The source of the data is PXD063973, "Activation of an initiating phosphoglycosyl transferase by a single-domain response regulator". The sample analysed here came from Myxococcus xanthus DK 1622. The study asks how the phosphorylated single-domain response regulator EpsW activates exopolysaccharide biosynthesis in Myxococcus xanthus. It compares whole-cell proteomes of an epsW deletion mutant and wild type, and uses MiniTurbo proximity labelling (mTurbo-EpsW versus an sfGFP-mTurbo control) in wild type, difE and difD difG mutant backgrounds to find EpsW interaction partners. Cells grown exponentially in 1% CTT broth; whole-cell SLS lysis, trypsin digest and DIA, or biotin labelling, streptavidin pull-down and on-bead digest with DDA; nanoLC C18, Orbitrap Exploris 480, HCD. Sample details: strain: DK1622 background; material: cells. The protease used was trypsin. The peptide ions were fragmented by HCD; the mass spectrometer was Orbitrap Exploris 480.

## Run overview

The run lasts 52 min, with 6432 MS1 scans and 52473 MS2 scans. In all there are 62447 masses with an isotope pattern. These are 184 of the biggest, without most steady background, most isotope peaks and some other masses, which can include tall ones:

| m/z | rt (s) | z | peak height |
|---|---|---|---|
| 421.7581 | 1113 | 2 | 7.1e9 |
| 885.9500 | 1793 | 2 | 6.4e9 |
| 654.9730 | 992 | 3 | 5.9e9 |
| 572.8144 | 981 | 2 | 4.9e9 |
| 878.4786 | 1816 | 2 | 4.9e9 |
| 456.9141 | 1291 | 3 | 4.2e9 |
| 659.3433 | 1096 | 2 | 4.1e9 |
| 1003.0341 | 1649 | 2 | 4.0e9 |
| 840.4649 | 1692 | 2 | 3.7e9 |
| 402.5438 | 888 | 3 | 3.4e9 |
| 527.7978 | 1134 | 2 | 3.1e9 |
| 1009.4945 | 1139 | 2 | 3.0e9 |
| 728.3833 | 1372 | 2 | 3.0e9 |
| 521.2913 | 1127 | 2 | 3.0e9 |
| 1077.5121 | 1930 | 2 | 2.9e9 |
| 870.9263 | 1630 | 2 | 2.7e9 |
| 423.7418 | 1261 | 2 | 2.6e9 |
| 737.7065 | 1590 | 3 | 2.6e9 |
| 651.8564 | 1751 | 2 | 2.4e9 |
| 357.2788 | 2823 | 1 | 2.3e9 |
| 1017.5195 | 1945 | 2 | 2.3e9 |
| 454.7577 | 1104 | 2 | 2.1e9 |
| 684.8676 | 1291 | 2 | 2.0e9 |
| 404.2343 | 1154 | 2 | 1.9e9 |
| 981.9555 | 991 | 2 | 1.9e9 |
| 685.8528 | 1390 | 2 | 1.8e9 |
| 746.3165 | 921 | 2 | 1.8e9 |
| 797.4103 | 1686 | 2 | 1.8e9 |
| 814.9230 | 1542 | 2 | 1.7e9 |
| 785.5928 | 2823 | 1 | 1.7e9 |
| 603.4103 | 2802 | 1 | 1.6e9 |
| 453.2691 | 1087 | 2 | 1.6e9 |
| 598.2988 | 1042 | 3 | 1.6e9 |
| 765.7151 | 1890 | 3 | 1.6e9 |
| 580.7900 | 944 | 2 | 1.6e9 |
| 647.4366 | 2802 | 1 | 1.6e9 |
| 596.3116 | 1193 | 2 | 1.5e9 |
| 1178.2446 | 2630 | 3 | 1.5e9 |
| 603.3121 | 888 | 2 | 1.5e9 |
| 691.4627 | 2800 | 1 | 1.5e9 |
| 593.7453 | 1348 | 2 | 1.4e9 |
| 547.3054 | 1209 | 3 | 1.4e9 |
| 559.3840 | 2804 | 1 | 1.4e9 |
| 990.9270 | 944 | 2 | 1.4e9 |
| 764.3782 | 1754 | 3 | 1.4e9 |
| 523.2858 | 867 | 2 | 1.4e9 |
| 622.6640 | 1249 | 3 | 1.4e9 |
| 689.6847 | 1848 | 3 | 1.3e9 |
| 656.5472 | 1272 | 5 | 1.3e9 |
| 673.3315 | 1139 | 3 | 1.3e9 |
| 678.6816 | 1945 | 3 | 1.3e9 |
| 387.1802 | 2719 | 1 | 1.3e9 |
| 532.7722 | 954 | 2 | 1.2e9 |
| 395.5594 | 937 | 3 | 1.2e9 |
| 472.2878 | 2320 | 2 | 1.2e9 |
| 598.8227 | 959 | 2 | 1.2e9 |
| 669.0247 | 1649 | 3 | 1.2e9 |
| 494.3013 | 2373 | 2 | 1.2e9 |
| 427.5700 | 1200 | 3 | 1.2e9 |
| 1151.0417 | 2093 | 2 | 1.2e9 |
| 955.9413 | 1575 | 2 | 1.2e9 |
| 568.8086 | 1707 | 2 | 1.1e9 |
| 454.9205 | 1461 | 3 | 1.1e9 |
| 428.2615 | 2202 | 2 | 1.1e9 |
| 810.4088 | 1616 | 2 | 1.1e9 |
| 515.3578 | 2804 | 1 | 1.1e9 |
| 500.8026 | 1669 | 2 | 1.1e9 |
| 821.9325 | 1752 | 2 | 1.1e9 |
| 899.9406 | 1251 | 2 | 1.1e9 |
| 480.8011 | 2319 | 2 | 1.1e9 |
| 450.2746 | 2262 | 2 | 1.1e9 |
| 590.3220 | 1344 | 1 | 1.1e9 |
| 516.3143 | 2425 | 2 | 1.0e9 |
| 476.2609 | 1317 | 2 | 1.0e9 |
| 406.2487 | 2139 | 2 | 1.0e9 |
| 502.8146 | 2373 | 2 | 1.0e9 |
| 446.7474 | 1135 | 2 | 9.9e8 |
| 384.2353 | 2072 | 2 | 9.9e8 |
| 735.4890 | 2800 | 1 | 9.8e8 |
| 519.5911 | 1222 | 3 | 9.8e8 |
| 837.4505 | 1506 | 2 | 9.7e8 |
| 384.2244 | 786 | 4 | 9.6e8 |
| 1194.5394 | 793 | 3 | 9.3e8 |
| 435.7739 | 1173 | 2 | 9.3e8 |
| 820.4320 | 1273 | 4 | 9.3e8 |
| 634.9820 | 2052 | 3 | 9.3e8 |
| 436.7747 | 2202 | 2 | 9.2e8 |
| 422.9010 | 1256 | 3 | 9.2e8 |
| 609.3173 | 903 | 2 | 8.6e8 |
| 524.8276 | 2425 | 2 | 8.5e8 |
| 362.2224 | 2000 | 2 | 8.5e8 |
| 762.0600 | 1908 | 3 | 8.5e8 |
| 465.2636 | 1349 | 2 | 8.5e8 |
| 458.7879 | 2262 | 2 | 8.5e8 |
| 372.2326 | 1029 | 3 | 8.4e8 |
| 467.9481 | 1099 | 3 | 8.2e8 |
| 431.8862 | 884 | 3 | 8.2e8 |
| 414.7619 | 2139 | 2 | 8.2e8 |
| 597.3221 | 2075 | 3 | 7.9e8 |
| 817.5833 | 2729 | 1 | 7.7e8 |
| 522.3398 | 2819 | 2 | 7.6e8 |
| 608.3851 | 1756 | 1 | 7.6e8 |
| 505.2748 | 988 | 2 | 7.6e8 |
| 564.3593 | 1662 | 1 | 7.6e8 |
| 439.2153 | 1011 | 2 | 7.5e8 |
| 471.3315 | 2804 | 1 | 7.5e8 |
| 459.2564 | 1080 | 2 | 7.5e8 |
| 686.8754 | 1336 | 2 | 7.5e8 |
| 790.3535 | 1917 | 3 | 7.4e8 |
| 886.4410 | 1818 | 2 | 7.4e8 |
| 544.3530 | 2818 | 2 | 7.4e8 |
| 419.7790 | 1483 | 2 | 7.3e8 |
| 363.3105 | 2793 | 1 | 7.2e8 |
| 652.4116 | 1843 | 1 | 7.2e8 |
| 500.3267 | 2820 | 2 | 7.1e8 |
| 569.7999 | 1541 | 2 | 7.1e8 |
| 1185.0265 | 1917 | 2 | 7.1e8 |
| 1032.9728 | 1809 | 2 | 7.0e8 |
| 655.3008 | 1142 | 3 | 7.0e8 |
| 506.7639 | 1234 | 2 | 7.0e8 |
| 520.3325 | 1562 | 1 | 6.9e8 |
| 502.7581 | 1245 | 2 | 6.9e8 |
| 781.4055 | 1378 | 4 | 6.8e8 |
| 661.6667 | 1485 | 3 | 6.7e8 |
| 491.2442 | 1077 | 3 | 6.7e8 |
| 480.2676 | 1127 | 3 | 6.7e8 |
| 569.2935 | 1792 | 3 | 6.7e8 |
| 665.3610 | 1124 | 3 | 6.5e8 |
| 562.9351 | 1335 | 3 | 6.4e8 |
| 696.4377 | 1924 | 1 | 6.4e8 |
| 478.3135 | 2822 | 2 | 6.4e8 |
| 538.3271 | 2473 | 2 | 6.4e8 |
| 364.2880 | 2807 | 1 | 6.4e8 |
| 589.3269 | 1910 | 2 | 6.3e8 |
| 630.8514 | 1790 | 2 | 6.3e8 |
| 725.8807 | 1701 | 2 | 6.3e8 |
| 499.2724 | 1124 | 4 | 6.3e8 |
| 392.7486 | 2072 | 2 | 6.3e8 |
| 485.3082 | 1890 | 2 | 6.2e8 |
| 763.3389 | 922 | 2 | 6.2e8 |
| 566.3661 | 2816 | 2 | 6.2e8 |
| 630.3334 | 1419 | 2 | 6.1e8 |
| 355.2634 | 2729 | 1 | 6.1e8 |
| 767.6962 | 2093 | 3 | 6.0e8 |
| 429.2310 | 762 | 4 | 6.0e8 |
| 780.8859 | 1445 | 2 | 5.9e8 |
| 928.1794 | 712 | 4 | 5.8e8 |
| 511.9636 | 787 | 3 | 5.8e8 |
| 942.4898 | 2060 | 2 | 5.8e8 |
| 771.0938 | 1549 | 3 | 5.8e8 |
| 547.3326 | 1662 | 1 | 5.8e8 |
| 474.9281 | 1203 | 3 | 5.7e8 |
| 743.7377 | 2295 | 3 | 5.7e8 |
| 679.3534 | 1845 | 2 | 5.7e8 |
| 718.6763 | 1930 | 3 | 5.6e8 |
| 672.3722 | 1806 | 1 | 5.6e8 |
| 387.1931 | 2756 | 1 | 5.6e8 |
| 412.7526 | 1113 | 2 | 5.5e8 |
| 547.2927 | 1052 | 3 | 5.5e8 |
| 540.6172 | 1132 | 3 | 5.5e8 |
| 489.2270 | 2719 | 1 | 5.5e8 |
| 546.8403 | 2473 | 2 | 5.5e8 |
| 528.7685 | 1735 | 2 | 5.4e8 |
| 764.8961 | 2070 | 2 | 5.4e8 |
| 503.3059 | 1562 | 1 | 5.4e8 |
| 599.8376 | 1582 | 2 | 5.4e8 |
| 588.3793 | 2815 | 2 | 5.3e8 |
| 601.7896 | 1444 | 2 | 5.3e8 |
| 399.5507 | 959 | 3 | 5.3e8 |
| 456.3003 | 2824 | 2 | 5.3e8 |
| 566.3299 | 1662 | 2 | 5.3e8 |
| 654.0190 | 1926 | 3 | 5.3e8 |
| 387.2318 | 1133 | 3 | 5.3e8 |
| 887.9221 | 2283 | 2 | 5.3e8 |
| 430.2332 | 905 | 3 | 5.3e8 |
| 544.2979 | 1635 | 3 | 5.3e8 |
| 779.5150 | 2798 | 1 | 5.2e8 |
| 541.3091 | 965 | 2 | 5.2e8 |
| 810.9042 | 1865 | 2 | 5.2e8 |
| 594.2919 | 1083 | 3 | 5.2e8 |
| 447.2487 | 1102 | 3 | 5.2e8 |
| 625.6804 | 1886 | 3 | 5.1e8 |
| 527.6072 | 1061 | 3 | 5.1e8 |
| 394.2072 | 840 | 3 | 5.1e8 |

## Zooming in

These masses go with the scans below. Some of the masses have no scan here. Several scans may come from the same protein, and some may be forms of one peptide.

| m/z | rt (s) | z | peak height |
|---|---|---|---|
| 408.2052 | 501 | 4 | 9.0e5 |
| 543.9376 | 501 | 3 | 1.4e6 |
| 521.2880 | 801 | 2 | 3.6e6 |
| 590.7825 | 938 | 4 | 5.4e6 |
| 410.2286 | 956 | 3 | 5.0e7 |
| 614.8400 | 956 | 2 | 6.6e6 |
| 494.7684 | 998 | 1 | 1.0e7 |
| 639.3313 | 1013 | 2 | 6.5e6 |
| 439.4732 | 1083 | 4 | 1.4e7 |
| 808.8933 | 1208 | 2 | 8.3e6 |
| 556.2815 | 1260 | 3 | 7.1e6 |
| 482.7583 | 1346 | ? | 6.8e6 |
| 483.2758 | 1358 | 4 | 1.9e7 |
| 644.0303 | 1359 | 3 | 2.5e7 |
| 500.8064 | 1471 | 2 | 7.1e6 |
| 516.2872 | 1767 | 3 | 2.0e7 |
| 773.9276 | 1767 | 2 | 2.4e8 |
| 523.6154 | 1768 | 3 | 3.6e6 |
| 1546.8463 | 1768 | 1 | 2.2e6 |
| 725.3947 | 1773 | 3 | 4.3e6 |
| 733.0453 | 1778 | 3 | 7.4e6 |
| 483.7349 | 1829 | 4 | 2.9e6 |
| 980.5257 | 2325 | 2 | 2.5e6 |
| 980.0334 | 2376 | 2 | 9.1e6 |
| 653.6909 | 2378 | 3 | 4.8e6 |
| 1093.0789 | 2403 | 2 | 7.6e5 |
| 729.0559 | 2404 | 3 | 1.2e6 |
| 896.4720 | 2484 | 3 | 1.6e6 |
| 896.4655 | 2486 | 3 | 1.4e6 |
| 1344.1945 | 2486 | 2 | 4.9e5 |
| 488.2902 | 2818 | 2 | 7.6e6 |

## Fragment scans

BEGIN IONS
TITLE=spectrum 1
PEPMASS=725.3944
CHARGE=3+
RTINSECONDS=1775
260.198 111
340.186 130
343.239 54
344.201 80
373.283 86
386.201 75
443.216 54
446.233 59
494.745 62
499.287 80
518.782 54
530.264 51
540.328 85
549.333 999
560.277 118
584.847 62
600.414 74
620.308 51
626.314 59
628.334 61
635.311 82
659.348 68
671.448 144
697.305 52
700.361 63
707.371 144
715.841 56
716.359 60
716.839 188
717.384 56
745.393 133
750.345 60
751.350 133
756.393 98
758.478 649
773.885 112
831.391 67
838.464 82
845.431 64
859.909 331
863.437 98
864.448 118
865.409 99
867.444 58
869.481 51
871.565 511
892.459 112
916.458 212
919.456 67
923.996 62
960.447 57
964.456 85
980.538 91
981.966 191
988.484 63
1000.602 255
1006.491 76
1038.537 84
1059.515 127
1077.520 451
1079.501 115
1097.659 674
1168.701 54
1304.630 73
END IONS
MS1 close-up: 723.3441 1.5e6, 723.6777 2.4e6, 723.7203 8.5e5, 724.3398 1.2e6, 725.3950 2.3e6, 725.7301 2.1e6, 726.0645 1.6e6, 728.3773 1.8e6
Proposed sequence: VDIDGKQYSAPEISAQVLLK [0.99]
Source protein: Chaperone protein DnaK (dnaK, Q1D7I0)
Explained peaks: 260.198 y2; 373.283 y3; 600.414 y5; 671.448 y6; 758.478 y7; 871.565 y8; 1000.602 y9; 1097.659 y10; 549.333 y10²⁺; 1168.701 y11; 584.847 y11²⁺; 923.996 y17²⁺; 980.538 y18²⁺; 443.216 b4; 628.334 b6; 756.393 b7; 919.456 b8; 1006.491 b9; 1077.520 b10; 540.328 y10-H2O²⁺; 988.484 b9-H2O; 494.745 b9-H2O²⁺; 1059.515 b10-H2O; 530.264 b10-H2O²⁺; 892.459 b17-H2O²⁺; 340.186 int PEI; 626.314 int PEISAQ

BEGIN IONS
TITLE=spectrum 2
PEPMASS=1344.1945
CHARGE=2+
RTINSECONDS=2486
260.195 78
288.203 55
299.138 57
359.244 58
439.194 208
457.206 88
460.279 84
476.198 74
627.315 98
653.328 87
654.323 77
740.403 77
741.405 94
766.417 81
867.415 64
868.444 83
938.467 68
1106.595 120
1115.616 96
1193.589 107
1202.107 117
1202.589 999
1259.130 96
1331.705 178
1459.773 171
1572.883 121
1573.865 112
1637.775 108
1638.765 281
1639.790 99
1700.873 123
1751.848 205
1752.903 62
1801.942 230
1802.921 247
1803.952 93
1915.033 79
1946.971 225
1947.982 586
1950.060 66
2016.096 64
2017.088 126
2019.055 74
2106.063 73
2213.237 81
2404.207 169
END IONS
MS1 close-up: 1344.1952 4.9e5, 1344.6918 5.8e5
Proposed sequence: TDTSAPVTITQIQSEAELMQALAIR [0.90]
Source protein: Acetyltransferase, GNAT family (MXAN_3054, Q1D7W1)
Explained peaks: 288.203 y2; 359.244 y3; 1115.616 y10; 1331.705 y12; 1459.773 y13; 1700.873 y15; 1801.942 y16; 1915.033 y17; 2016.096 y18; 1106.595 y20²⁺; 476.198 b5; 868.444 b9-H2O; 2017.088 y18 13C

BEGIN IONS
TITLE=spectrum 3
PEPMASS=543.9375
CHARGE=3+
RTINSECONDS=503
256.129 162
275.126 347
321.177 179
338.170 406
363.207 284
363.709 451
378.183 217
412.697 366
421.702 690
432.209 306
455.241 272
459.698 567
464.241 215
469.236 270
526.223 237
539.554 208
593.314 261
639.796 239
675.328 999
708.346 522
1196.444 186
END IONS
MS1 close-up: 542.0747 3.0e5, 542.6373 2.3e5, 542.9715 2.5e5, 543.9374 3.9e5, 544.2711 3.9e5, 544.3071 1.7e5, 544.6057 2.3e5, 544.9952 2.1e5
Proposed sequence: TIHHHESLPSTNEK [0.90]
Source protein: Bifunctional ligase/repressor BirA (birA, Q1D4U6)
Explained peaks: 675.328 y6; 338.170 y6²⁺; 639.796 y11²⁺; 708.346 y12²⁺; 378.183 b6²⁺; 421.702 b7²⁺; 412.697 b7-H2O²⁺; 469.236 b8-H2O²⁺; 275.126 int HH

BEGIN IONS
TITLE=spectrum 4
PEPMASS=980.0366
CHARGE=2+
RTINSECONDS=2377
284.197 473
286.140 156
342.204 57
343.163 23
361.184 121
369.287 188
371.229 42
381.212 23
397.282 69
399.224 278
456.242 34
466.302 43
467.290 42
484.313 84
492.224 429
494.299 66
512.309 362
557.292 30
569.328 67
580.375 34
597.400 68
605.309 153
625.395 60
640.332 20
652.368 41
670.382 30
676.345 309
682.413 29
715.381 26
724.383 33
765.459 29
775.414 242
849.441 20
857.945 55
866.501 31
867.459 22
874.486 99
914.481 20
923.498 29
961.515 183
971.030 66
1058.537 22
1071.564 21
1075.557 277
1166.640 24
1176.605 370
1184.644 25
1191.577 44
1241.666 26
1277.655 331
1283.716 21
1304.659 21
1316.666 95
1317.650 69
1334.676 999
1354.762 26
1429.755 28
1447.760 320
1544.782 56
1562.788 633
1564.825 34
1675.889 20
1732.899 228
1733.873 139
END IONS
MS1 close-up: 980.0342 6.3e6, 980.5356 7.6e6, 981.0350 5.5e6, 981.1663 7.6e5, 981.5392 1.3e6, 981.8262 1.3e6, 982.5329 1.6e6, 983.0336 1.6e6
Proposed sequence: IIGIDLGTTNSVVAIMEGR [0.99]
Source protein: Chaperone protein DnaK (dnaK, Q1D7I0)
Explained peaks: 361.184 y3; 492.224 y4; 605.309 y5; 676.345 y6; 775.414 y7; 874.486 y8; 961.515 y9; 1075.557 y10; 1176.605 y11; 1277.655 y12; 1334.676 y13; 1447.760 y14; 724.383 y14²⁺; 1562.788 y15; 1732.899 y17; 923.498 y18²⁺; 284.197 b3; 397.282 b4; 512.309 b5; 625.395 b6; 682.413 b7; 1184.644 b12; 1283.716 b13; 1354.762 b14; 1058.537 y10-NH3; 1316.666 y13-H2O; 1317.650 y13-NH3; 1429.755 y14-H2O; 715.381 y14-H2O²⁺; 1544.782 y15-H2O; 857.945 y17-H2O²⁺; 914.481 y18-H2O²⁺; 494.299 b5-H2O; 765.459 b8-H2O; 866.501 b9-H2O; 1166.640 b12-H2O; 369.287 a4; 484.313 a5; 597.400 a6; 971.030 precursor-H2O²⁺; 286.140 int GID; 342.204 int IDL; 399.224 int IGID

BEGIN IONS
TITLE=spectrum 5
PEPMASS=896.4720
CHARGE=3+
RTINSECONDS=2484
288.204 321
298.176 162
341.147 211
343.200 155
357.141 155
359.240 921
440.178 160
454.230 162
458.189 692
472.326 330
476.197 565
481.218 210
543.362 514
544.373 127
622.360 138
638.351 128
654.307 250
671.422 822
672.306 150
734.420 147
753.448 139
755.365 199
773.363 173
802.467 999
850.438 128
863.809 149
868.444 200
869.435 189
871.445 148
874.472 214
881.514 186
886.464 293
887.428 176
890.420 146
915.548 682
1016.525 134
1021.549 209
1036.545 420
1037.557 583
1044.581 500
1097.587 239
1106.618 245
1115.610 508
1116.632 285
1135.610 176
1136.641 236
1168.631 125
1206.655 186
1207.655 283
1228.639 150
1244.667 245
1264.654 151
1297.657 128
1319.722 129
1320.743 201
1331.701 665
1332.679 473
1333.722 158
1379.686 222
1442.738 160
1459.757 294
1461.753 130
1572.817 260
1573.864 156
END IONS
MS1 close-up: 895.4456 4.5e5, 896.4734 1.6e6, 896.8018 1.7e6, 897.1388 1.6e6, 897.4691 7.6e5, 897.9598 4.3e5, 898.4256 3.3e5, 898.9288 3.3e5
Same neutral mass as scan 2, in a different charge state and at about the same time. The peaks in common include scan 2's b5, y2, y3, y10, y12, y13 and y20²⁺.
Proposed sequence: TDTSAPVTITQIQSEAELMQALAIR [0.99]
Source protein: Acetyltransferase, GNAT family (MXAN_3054, Q1D7W1)
Explained peaks: 288.204 y2; 359.240 y3; 472.326 y4; 543.362 y5; 671.422 y6; 802.467 y7; 915.548 y8; 1044.581 y9; 1115.610 y10; 1244.667 y11; 1331.701 y12; 1459.757 y13; 1572.817 y14; 1106.618 y20²⁺; 476.197 b5; 773.363 b8; 886.464 b9; 1228.639 b12; 1442.738 y13-NH3; 1097.587 y20-H2O²⁺; 458.189 b5-H2O; 654.307 b7-H2O; 755.365 b8-H2O; 868.444 b9-H2O; 298.176 int PVT; 343.200 int ITQ

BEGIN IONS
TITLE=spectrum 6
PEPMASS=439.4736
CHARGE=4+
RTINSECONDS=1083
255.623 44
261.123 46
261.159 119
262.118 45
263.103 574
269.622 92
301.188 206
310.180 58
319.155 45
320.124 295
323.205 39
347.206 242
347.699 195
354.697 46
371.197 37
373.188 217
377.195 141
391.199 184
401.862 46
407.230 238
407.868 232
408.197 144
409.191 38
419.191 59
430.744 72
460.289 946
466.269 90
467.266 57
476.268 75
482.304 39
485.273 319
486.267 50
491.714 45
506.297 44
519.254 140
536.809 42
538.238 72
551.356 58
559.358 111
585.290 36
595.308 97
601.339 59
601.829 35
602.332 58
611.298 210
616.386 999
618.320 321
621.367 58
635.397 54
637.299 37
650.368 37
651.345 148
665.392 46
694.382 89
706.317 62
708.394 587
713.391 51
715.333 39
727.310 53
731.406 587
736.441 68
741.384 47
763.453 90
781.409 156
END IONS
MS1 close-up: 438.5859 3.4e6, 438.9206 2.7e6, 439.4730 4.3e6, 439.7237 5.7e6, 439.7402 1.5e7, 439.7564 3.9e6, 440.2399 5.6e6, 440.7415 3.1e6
Proposed sequence: RHDEVSEEAT(-h2o)LVPYK [0.30]
Source protein: Chaperone protein DnaK (dnaK, Q1D7I0), if the peptide is right
Explained peaks: 310.180 y2; 407.230 y3; 506.297 y4; 409.191 b3; 538.238 b4; 269.622 b4²⁺; 637.299 b5; 319.155 b5²⁺; 491.714 b8²⁺; 706.317 b6-H2O

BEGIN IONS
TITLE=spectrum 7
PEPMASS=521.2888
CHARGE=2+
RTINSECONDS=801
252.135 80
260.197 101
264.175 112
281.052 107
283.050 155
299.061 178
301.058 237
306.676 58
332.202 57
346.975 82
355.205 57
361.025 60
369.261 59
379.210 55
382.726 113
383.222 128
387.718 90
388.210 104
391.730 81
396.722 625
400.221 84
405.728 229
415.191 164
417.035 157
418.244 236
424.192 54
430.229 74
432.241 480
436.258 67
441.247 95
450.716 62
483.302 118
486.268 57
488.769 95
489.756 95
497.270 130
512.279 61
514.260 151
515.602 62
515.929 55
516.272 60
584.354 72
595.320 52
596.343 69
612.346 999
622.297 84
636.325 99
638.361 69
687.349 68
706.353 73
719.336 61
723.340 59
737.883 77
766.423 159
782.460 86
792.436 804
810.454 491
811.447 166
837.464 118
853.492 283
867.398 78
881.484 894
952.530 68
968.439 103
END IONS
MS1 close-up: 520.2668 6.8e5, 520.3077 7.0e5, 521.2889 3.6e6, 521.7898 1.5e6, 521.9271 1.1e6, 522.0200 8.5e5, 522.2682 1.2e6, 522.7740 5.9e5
Proposed sequence: RIVNEPTAAA [0.85] or RLVNEPTAAA [0.10]
The sequence fits with Ile and with Leu.
Source protein: Chaperone protein DnaK (dnaK, Q1D7I0)
Explained peaks (best match): 430.229 y5; 369.261 b3; 483.302 b4; 612.346 b5; 306.676 b5²⁺; 355.205 b6²⁺; 810.454 b7; 405.728 b7²⁺; 881.484 b8; 441.247 b8²⁺; 952.530 b9; 595.320 b5-NH3; 792.436 b7-H2O; 396.722 b7-H2O²⁺; 432.241 b8-H2O²⁺; 584.354 a5; 853.492 a8; 512.279 precursor-H2O²⁺

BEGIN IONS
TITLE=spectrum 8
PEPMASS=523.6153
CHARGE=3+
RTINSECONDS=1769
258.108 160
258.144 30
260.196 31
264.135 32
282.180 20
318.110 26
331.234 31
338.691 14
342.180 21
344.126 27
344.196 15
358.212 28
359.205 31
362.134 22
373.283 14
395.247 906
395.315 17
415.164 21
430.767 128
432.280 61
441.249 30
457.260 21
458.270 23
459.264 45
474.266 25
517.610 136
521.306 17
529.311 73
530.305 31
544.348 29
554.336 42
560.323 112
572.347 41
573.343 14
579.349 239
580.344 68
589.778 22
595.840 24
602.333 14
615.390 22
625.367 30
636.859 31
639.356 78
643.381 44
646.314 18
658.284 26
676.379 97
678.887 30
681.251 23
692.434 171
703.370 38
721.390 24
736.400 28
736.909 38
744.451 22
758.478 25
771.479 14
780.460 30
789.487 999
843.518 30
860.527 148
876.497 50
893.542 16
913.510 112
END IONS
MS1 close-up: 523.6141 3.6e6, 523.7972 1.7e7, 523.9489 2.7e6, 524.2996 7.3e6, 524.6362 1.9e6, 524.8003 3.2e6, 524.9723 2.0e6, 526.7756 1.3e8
Proposed sequence: QYSAPEISAQVLLK, carrying a sodium ion in place of a proton (+21.982 Da) at an undetermined site [0.40]
Source protein: Chaperone protein DnaK (dnaK, Q1D7I0), if the peptide is right
Explained peaks: 260.196 y2; 373.283 y3; 758.478 y7; 560.323 y10²⁺; 595.840 y11²⁺; 639.356 y12²⁺; 362.134 b3-NH3; 681.251 b6-NH3; 264.135 a2; 517.610 precursor-H2O³⁺

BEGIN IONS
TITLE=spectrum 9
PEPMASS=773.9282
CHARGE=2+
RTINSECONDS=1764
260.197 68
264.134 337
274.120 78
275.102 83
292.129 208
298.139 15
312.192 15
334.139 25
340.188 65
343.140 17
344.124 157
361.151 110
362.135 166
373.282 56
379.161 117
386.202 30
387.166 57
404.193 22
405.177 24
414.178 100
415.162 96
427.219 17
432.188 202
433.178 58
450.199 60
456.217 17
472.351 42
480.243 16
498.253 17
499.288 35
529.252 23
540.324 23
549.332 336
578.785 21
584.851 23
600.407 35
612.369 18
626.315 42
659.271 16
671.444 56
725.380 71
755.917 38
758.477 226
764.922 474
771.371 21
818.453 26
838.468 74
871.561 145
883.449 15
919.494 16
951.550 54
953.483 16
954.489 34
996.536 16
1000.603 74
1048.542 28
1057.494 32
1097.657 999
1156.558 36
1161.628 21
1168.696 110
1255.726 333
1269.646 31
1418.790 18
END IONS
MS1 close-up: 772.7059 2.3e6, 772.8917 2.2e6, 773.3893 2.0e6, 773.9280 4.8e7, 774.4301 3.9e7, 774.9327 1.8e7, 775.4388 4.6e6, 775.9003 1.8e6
Relative to scan 1, this peptide measures about 627.32 Da lighter. Shared peaks include that scan's y6, y7, y8, y9, y10, y10²⁺, y11 and y11²⁺. Shifted by that mass: scan 1's b8 to 292.129 (b2 here), b9 to 379.161 (b3 here), b10 to 450.199 (b4 here).
Proposed sequence: QYSAPEISAQVLLK [0.99]
Source protein: Chaperone protein DnaK (dnaK, Q1D7I0)
Explained peaks: 260.197 y2; 373.282 y3; 472.351 y4; 600.407 y5; 671.444 y6; 758.477 y7; 871.561 y8; 1000.603 y9; 1097.657 y10; 549.332 y10²⁺; 1168.696 y11; 584.851 y11²⁺; 1255.726 y12; 1418.790 y13; 292.129 b2; 379.161 b3; 450.199 b4; 540.324 y10-H2O²⁺; 274.120 b2-H2O; 275.102 b2-NH3; 361.151 b3-H2O; 362.135 b3-NH3; 432.188 b4-H2O; 659.271 b6-NH3; 771.371 b7-H2O; 1057.494 b10-H2O; 1156.558 b11-H2O; 1269.646 b12-H2O; 264.134 a2; 764.922 precursor-H2O²⁺; 298.139 int APE; 340.188 int PEI; 386.202 int SAQV; 427.219 int PEIS; 498.253 int PEISA; 626.315 int PEISAQ

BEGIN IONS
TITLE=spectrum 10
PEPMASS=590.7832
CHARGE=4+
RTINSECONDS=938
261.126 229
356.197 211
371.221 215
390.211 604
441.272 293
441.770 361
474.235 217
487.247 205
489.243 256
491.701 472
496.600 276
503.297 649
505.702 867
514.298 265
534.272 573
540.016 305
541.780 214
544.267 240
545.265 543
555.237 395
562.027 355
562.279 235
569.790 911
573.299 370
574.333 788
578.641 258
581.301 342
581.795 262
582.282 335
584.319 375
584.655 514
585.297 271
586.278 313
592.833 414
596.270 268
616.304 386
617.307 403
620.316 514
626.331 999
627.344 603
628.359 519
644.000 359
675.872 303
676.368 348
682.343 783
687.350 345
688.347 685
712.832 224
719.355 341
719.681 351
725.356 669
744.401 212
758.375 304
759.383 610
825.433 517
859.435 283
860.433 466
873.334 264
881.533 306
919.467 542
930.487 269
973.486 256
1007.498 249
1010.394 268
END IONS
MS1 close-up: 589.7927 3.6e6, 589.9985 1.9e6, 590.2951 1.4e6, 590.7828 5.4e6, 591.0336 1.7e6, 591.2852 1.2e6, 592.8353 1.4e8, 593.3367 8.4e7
Proposed sequence: DAEDAHAYHVIANQGGHAIGTGR [0.99]
Source protein: Acetyltransferase, GNAT family (MXAN_3054, Q1D7W1)
Explained peaks: 390.211 y4; 503.297 y5; 574.333 y6; 356.197 y7²⁺; 825.433 y9; 534.272 y11²⁺; 569.790 y12²⁺; 626.331 y13²⁺; 675.872 y14²⁺; 744.401 y15²⁺; 496.600 y15³⁺; 620.316 y18³⁺; 644.000 y19³⁺; 682.343 y20³⁺; 725.356 y21³⁺; 544.267 y21⁴⁺; 562.027 y22⁴⁺; 873.334 b8; 1010.394 b9; 505.702 b9²⁺; 555.237 b10²⁺; 596.270 b17³⁺; 586.278 precursor-H2O⁴⁺; 562.279 y22⁴⁺ 13C; 676.368 y14²⁺ 13C

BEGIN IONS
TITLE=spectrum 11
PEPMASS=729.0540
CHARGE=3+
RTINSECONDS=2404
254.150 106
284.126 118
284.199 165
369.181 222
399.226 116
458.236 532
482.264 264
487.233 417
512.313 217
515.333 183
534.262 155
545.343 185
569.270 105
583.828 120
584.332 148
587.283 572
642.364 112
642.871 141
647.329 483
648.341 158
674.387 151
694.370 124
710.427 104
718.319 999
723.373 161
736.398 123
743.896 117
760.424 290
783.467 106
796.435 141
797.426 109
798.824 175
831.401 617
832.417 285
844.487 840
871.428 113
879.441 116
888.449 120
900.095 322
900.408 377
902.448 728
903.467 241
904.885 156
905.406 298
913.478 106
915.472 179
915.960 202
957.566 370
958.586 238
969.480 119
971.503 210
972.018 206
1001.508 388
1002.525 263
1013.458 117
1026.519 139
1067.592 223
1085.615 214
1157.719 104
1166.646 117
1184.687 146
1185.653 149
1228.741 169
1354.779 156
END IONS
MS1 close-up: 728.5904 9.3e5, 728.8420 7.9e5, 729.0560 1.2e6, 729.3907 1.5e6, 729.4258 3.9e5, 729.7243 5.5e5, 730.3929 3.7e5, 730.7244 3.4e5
Against scan 4, the neutral mass is about 226.08 Da heavier. The peaks in common include that scan's b3, b5 and b14. Shifted by that mass: that scan's y4 to 718.319 (y6 here), y5 to 831.401 (y7 here), y7 to 1001.508 (y9 here).
Proposed sequence: IIGIDLGTTNSVVAIMEGREP [0.90]
Source protein: Chaperone protein DnaK (dnaK, Q1D7I0)
Explained peaks: 458.236 y4; 587.283 y5; 718.319 y6; 831.401 y7; 902.448 y8; 1001.508 y9; 284.199 b3; 512.313 b5; 783.467 b8; 1354.779 b14; 569.270 y5-H2O; 971.503 y19-NH3²⁺; 1067.592 b11-H2O; 1166.646 b12-H2O; 723.373 precursor-NH3³⁺; 399.226 int IGID

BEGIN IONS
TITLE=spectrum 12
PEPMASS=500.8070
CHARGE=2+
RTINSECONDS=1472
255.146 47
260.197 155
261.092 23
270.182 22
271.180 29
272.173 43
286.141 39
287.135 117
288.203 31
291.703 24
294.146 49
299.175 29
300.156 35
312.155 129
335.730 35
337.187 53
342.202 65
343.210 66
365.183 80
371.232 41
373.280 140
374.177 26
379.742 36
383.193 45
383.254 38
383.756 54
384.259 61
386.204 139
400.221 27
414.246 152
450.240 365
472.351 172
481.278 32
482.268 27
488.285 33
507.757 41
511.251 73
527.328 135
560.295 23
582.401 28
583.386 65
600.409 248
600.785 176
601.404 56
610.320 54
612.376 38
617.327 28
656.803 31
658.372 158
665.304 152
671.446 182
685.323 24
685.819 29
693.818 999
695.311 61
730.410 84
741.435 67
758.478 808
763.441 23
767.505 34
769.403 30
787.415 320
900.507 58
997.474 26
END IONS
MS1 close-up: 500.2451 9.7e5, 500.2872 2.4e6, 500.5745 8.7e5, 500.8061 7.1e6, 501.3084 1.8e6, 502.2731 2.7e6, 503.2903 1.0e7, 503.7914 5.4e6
Against scan 9, this peptide measures about 546.24 Da lighter. The peaks in common include scan 9's y2, y3, y4, y5, y6 and y7.
Proposed sequence: EISAQVLLK [0.99]
Source protein: Chaperone protein DnaK (dnaK, Q1D7I0)
Explained peaks: 260.197 y2; 373.280 y3; 472.351 y4; 600.409 y5; 671.446 y6; 758.478 y7; 379.742 y7²⁺; 583.386 y5-NH3; 371.232 y7-NH3²⁺; 312.155 b3-H2O; 383.193 b4-H2O; 511.251 b5-H2O; 610.320 b6-H2O; 287.135 int SAQ; 386.204 int SAQV; 400.221 int ISAQ

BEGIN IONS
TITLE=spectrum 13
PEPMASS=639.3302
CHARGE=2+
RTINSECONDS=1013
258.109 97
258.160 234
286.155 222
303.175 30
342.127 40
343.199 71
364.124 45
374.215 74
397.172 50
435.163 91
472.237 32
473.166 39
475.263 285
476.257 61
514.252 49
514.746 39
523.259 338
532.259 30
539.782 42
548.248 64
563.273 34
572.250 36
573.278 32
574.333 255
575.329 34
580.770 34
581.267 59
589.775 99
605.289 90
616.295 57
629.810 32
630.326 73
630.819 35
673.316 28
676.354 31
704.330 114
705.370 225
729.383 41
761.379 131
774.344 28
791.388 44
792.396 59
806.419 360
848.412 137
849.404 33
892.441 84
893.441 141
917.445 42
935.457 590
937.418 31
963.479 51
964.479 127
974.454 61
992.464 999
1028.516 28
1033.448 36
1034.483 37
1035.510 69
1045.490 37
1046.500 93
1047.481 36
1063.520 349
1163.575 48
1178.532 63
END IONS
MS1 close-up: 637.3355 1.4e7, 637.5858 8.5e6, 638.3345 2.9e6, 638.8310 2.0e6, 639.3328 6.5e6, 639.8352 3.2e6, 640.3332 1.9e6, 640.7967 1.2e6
Proposed sequence: TLQETMVTAQR [0.99]
Source protein: Cell-division initiation protein DivIVA (divIVA, Q1D7Q8)
Explained peaks: 303.175 y2; 374.215 y3; 475.263 y4; 574.333 y5; 705.370 y6; 806.419 y7; 935.457 y8; 1063.520 y9; 532.259 y9²⁺; 343.199 b3; 472.237 b4; 573.278 b5; 704.330 b6; 286.155 y2-NH3; 917.445 y8-H2O; 1045.490 y9-H2O; 1046.500 y9-NH3; 523.259 y9-H2O²⁺; 630.326 precursor-H2O²⁺; 630.819 precursor-NH3²⁺; 258.109 int QE
Probable co-eluting peptide: VWGSSGVEEATR, charge 2, m/z 639.31; its peaks: 605.289 y5; 761.379 y7; 848.412 y8; 992.464 y10

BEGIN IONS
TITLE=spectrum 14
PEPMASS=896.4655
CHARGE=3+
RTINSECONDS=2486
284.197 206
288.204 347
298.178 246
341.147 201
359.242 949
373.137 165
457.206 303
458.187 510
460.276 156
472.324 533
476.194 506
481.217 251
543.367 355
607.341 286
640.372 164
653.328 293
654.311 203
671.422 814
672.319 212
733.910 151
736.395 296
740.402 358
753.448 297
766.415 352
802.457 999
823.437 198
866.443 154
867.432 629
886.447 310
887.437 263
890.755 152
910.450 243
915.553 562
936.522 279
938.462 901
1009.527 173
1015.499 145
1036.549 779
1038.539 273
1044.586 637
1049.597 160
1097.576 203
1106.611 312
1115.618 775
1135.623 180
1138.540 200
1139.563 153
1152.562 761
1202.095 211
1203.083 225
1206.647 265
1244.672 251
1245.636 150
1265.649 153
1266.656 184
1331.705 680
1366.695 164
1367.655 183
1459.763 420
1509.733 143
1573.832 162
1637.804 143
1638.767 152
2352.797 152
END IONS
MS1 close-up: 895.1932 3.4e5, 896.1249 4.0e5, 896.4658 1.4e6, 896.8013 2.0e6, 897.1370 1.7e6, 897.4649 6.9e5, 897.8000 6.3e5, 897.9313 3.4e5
Same neutral mass as scan 2, at another charge and at about the same time. Shared peaks include scan 2's b5, y2, y3, y10, y12, y13 and y20²⁺.
Proposed sequence: TDTSAPVTITQIQSEAELMQALAIR [0.99]
Source protein: Acetyltransferase, GNAT family (MXAN_3054, Q1D7W1)
Explained peaks: 288.204 y2; 359.242 y3; 472.324 y4; 543.367 y5; 671.422 y6; 802.457 y7; 915.553 y8; 1044.586 y9; 1115.618 y10; 1244.672 y11; 1331.705 y12; 1459.763 y13; 1106.611 y20²⁺; 476.194 b5; 672.319 b7; 886.447 b9; 458.187 b5-H2O; 654.311 b7-H2O; 298.178 int PVT; 640.372 int PVTITQ

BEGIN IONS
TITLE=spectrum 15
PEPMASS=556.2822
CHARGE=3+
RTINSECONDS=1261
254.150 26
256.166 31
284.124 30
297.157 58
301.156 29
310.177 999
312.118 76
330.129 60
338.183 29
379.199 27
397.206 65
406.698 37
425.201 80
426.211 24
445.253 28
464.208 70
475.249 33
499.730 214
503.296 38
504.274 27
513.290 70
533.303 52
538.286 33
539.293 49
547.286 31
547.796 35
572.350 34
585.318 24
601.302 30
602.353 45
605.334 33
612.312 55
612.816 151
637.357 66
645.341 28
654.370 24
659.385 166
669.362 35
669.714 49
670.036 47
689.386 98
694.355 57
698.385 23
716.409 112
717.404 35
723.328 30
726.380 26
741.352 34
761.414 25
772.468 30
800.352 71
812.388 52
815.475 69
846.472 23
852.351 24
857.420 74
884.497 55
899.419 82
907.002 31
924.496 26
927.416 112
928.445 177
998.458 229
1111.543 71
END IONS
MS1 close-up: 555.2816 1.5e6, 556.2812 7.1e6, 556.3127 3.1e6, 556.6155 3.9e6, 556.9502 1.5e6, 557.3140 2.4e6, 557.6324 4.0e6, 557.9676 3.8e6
Proposed sequence: EAEIIIADAEHQAEK [0.99]
Source protein: Cell-division initiation protein DivIVA (divIVA, Q1D7Q8)
Explained peaks: 475.249 y4; 612.312 y5; 741.352 y6; 812.388 y7; 406.698 y7²⁺; 927.416 y8; 464.208 y8²⁺; 998.458 y9; 499.730 y9²⁺; 1111.543 y10; 612.816 y11²⁺; 669.362 y12²⁺; 330.129 b3; 723.328 y6-H2O; 312.118 b3-H2O; 425.201 b4-H2O; 538.286 b5-H2O

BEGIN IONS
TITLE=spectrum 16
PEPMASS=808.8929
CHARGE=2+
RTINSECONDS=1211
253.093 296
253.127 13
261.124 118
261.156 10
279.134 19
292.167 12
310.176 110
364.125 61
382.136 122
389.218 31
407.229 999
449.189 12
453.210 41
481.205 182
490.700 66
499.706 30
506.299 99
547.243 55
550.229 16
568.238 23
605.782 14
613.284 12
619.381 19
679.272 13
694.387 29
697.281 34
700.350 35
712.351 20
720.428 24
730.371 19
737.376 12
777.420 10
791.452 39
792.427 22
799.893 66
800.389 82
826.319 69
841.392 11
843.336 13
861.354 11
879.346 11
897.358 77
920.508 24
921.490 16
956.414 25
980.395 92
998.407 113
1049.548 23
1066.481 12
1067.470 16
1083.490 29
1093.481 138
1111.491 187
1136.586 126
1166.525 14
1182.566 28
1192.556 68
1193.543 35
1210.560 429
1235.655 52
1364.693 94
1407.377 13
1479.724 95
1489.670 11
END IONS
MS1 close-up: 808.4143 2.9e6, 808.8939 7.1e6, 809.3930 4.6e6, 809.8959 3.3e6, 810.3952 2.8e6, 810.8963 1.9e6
Proposed sequence: HDEVSEEATLVPYK [0.99]
Source protein: Chaperone protein DnaK (dnaK, Q1D7I0)
Explained peaks: 310.176 y2; 407.229 y3; 506.299 y4; 619.381 y5; 720.428 y6; 920.508 y8; 1049.548 y9; 1136.586 y10; 1235.655 y11; 1364.693 y12; 1479.724 y13; 253.093 b2; 382.136 b3; 481.205 b4; 568.238 b5; 697.281 b6; 826.319 b7; 897.358 b8; 449.189 b8²⁺; 998.407 b9; 499.706 b9²⁺; 1111.491 b10; 1210.560 b11; 605.782 b11²⁺; 292.167 y2-H2O; 389.218 y3-H2O; 364.125 b3-H2O; 550.229 b5-H2O; 679.272 b6-H2O; 879.346 b8-H2O; 980.395 b9-H2O; 490.700 b9-H2O²⁺; 1093.481 b10-H2O; 547.243 b10-H2O²⁺; 1192.556 b11-H2O; 453.210 a4; 1083.490 a10; 1182.566 a11; 799.893 precursor-H2O²⁺; 800.389 precursor-NH3²⁺; 261.124 int PY

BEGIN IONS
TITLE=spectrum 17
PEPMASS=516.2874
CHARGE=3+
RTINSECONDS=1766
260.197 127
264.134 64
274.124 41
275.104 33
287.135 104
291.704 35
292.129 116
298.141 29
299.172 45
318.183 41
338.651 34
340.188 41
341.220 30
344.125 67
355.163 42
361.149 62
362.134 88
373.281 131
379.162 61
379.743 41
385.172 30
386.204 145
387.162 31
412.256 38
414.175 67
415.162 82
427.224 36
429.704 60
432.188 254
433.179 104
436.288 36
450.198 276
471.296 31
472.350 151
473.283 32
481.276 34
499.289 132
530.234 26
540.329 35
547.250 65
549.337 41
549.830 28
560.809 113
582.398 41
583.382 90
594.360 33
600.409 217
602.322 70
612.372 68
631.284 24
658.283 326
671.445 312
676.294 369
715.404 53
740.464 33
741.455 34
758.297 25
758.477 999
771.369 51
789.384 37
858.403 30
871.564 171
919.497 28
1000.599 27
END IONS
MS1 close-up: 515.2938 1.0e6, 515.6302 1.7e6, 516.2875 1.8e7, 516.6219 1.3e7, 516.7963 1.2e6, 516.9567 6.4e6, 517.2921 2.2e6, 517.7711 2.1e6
The same neutral mass as scan 9, in a different charge state and at about the same time. Shared peaks include scan 9's y3, y4, y5, y6, y7, y8, y9 and y10²⁺.
Proposed sequence: QYSAPEISAQVLLK [0.99]
Source protein: Chaperone protein DnaK (dnaK, Q1D7I0)
Explained peaks: 260.197 y2; 373.281 y3; 472.350 y4; 600.409 y5; 671.445 y6; 758.477 y7; 379.743 y7²⁺; 871.564 y8; 436.288 y8²⁺; 1000.599 y9; 549.337 y10²⁺; 292.129 b2; 379.162 b3; 450.198 b4; 547.250 b5; 676.294 b6; 789.384 b7; 583.382 y5-NH3; 740.464 y7-H2O; 741.455 y7-NH3; 540.329 y10-H2O²⁺; 275.104 b2-NH3; 361.149 b3-H2O; 362.134 b3-NH3; 432.188 b4-H2O; 658.283 b6-H2O; 771.369 b7-H2O; 858.403 b8-H2O; 264.134 a2; 287.135 int SAQ; 298.141 int APE; 299.172 int AQV; 340.188 int PEI; 341.220 int QVL; 385.172 int SAPE; 386.204 int SAQV; 412.256 int AQVL

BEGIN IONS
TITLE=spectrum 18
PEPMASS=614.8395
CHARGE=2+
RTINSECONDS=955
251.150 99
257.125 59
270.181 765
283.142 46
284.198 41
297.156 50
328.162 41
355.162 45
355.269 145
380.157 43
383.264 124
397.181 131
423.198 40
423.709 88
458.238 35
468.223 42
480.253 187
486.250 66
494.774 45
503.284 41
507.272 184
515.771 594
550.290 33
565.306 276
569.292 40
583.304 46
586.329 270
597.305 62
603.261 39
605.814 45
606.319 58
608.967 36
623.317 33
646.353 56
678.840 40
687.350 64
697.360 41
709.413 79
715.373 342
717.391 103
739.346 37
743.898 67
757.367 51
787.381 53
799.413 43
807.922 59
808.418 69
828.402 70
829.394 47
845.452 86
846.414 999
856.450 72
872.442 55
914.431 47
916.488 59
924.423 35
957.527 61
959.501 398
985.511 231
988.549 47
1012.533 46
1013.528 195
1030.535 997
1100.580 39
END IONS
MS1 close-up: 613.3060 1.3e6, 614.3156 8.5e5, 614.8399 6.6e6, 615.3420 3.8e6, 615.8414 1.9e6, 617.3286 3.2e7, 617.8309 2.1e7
Proposed sequence: VVAIMEGREPK [0.99]
Source protein: Chaperone protein DnaK (dnaK, Q1D7I0)
Explained peaks: 586.329 y5; 715.373 y6; 846.414 y7; 423.709 y7²⁺; 959.501 y8; 480.253 y8²⁺; 1030.535 y9; 515.771 y9²⁺; 565.306 y10²⁺; 270.181 b3; 383.264 b4; 985.511 b9; 697.360 y6-H2O; 828.402 y7-H2O; 829.394 y7-NH3; 1012.533 y9-H2O; 355.269 a4; 284.198 int VAI

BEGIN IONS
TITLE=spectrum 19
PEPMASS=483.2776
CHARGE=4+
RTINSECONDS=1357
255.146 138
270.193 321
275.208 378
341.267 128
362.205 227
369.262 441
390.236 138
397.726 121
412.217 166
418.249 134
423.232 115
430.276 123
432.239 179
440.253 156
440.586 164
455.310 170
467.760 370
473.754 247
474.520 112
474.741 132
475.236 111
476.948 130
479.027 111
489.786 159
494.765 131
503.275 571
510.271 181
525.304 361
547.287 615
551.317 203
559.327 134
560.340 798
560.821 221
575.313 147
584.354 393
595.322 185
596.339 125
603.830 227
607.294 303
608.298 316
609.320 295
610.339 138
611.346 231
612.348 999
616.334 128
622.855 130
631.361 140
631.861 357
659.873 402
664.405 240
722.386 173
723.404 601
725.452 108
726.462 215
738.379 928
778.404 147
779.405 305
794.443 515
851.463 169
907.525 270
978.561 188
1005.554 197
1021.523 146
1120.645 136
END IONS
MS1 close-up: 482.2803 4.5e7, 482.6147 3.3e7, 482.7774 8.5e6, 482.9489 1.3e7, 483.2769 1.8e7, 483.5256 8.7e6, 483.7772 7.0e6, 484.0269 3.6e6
Proposed sequence: RIVNEPTAAALAYGLDKK [0.90]
Source protein: Chaperone protein DnaK (dnaK, Q1D7I0)
Explained peaks: 275.208 y2; 390.236 y3; 560.340 y5; 723.404 y6; 362.205 y6²⁺; 794.443 y7; 397.726 y7²⁺; 907.525 y8; 978.561 y9; 489.786 y9²⁺; 525.304 y10²⁺; 1120.645 y11; 560.821 y11²⁺; 611.346 y12²⁺; 659.873 y13²⁺; 440.253 y13³⁺; 270.193 b2; 369.262 b3; 612.348 b5; 432.239 b8-H2O²⁺; 467.760 b9-H2O²⁺; 1005.554 b10-H2O; 503.275 b10-H2O²⁺; 341.267 a3; 584.354 a5; 412.217 int PTAAA; 440.586 y13³⁺ 13C

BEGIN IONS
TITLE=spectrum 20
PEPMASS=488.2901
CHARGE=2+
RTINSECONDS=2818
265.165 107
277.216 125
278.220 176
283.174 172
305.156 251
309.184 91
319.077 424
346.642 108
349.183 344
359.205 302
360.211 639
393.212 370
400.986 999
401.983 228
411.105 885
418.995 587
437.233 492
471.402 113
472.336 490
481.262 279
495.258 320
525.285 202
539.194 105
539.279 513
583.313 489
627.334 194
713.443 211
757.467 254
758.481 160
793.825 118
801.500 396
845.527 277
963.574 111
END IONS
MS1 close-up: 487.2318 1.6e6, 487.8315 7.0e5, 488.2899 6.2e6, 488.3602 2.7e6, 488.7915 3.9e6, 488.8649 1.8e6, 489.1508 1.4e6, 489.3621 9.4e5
Proposed sequence: no peptide assigned

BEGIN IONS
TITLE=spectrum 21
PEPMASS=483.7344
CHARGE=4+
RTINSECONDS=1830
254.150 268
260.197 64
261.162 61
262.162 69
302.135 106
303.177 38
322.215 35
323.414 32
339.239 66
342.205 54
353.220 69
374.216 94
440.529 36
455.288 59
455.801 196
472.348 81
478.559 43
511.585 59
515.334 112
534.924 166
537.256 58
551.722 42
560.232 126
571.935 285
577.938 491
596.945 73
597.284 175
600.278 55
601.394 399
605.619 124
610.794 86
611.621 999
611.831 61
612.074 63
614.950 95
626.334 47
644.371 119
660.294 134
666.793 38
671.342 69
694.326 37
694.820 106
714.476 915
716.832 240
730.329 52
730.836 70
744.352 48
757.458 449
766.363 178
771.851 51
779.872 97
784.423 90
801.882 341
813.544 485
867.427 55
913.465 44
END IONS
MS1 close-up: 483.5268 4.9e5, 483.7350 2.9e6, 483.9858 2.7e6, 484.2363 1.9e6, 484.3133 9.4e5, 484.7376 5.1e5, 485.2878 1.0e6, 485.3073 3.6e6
Proposed sequence: VTEAVITVPAYFNDAQR with a calcium ion in place of two protons (+37.947 Da) (unlocalised) [0.40]
Source protein: Chaperone protein DnaK (dnaK, Q1D7I0), if the peptide is right
Explained peaks: 303.177 y2; 374.216 y3; 560.232 y9²⁺; 660.294 y11²⁺; 716.832 y12²⁺; 766.363 y13²⁺; 801.882 y14²⁺; 551.722 y9-NH3²⁺

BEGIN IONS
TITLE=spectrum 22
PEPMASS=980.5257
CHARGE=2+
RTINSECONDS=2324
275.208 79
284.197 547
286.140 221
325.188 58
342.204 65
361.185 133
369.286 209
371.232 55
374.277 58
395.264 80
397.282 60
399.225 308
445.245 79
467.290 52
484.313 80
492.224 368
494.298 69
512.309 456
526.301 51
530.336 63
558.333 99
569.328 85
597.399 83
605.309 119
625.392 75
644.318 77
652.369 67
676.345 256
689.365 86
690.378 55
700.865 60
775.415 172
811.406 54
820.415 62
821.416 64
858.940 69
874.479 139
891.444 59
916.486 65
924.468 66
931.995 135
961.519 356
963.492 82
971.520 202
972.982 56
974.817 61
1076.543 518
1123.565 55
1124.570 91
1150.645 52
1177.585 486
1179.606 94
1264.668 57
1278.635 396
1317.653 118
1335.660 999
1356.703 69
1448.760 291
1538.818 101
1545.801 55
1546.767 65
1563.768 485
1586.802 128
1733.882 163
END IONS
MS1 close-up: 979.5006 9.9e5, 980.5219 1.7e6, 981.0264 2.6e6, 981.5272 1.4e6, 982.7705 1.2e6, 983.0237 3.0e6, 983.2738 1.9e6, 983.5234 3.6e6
Relative to scan 4, this peptide measures about 0.98 Da heavier. The peaks in common include that scan's b6, y3, y4, y5, y6, y7, y8 and y9. Shifted by that mass: that scan's y10 to 1076.543, y11 to 1177.585, y12 to 1278.635, y13 to 1335.660, y15 to 1563.768.
Proposed sequence: IIGIDLGTTN(deam)SVVAIMEGR [0.99]
Source protein: Chaperone protein DnaK (dnaK, Q1D7I0)
Explained peaks: 361.185 y3; 492.224 y4; 605.309 y5; 676.345 y6; 775.415 y7; 874.479 y8; 961.519 y9; 1076.543 y10; 1177.585 y11; 1278.635 y12; 1335.660 y13; 1563.768 y15; 1733.882 y17; 284.197 b3; 397.282 b4; 512.309 b5; 625.392 b6; 1317.653 y13-H2O; 494.298 b5-H2O; 369.286 a4; 484.313 a5; 597.399 a6; 971.520 precursor-H2O²⁺; 286.140 int GID; 342.204 int IDL; 399.225 int IGID

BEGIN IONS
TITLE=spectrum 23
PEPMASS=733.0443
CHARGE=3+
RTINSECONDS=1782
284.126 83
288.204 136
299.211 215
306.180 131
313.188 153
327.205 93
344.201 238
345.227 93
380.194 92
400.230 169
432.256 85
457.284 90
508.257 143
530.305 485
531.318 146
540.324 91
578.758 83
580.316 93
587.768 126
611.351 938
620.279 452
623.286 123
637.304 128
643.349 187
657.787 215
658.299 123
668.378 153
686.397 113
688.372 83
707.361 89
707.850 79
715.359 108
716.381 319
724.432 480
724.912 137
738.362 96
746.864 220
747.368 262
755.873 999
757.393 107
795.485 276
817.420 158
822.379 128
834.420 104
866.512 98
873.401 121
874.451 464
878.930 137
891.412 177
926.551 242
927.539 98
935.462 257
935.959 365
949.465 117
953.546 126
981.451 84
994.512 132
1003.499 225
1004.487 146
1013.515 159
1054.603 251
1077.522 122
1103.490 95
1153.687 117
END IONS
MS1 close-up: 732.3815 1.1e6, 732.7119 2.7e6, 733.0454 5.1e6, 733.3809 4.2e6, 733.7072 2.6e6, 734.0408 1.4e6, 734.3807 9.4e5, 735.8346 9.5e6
Proposed sequence: LVMLTQPPANQEGTWGQIGR as its M+1 isotope [0.98]
Source protein: Acetyltransferase, GNAT family (MXAN_3054, Q1D7W1)
Explained peaks: 345.227 y3; 530.305 y5; 716.381 y6; 817.420 y7; 874.451 y8; 1003.499 y9; 707.361 y13²⁺; 755.873 y14²⁺; 344.201 b3; 457.284 b4; 686.397 b6; 746.864 y14-H2O²⁺; 747.368 y14-NH3²⁺; 540.324 b5-H2O; 668.378 b6-H2O; 380.194 int PPAN

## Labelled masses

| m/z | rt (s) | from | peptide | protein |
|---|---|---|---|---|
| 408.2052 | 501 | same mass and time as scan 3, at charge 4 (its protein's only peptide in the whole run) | TIHHHESLPSTNEK | birA (rests on one peptide) |
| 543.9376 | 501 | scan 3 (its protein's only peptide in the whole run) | TIHHHESLPSTNEK | birA (rests on one peptide) |
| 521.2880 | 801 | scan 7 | RIVNEPTAAA | dnaK |
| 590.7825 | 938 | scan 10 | DAEDAHAYHVIANQGGHAIGTGR | Acetyltransferase, GNAT family (Q1D7W1) |
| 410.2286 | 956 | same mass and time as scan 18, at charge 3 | VVAIMEGREPK | dnaK |
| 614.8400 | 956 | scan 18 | VVAIMEGREPK | dnaK |
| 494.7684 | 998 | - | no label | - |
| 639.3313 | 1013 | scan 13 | TLQETMVTAQR | divIVA |
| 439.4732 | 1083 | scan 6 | RHDEVSEEAT(-h2o)LVPYK (only a guess) | dnaK, if the peptide is right |
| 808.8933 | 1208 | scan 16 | HDEVSEEATLVPYK | dnaK |
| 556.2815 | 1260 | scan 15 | EAEIIIADAEHQAEK | divIVA |
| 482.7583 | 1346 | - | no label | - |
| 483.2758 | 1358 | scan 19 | RIVNEPTAAALAYGLDKK | dnaK |
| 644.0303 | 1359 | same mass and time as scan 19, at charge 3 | RIVNEPTAAALAYGLDKK | dnaK |
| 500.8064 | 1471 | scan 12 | EISAQVLLK | dnaK |
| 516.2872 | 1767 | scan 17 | QYSAPEISAQVLLK | dnaK |
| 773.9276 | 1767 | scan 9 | QYSAPEISAQVLLK | dnaK |
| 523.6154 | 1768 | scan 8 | QYSAPEISAQVLLK + a sodium ion in place of a proton (+21.982 Da) (site open) (only a guess) | dnaK, if the peptide is right |
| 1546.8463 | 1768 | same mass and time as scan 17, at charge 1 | QYSAPEISAQVLLK | dnaK |
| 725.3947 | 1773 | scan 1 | VDIDGKQYSAPEISAQVLLK | dnaK |
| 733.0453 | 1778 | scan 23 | LVMLTQPPANQEGTWGQIGR as its M+1 isotope | Acetyltransferase, GNAT family (Q1D7W1) |
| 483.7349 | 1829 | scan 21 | VTEAVITVPAYFNDAQR with a calcium ion in place of two protons (+37.947 Da) (unlocalised) (only a guess) | dnaK, if the peptide is right |
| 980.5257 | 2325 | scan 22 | IIGIDLGTTN(deam)SVVAIMEGR | dnaK |
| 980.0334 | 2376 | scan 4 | IIGIDLGTTNSVVAIMEGR | dnaK |
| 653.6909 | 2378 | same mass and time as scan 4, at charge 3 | IIGIDLGTTNSVVAIMEGR | dnaK |
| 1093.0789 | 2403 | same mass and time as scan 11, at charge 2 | IIGIDLGTTNSVVAIMEGREP | dnaK |
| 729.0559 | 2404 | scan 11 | IIGIDLGTTNSVVAIMEGREP | dnaK |
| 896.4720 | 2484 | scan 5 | TDTSAPVTITQIQSEAELMQALAIR | Acetyltransferase, GNAT family (Q1D7W1) |
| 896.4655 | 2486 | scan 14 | TDTSAPVTITQIQSEAELMQALAIR | Acetyltransferase, GNAT family (Q1D7W1) |
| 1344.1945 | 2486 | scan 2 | TDTSAPVTITQIQSEAELMQALAIR | Acetyltransferase, GNAT family (Q1D7W1) |
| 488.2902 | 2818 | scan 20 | no label | - |

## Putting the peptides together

- Scans 1, 4, 7, 9, 11, 12, 16, 17, 18, 19 and 22: 9 peptides of Chaperone protein DnaK (dnaK, Q1D7I0). These scans cover residues 4-25, 77-90, 101-120 and 165-182 of its 636 residues. Scans 6, 8 and 21 may belong here too.
- Scans 2, 5, 10, 14 and 23: 3 peptides of Acetyltransferase, GNAT family (MXAN_3054, Q1D7W1). These scans cover residues 5-29 and 46-88 of its 158 residues.
- Scans 13 and 15: 2 peptides of Cell-division initiation protein DivIVA (divIVA, Q1D7Q8). These scans cover residues 66-76 and 88-102 of its 175 residues.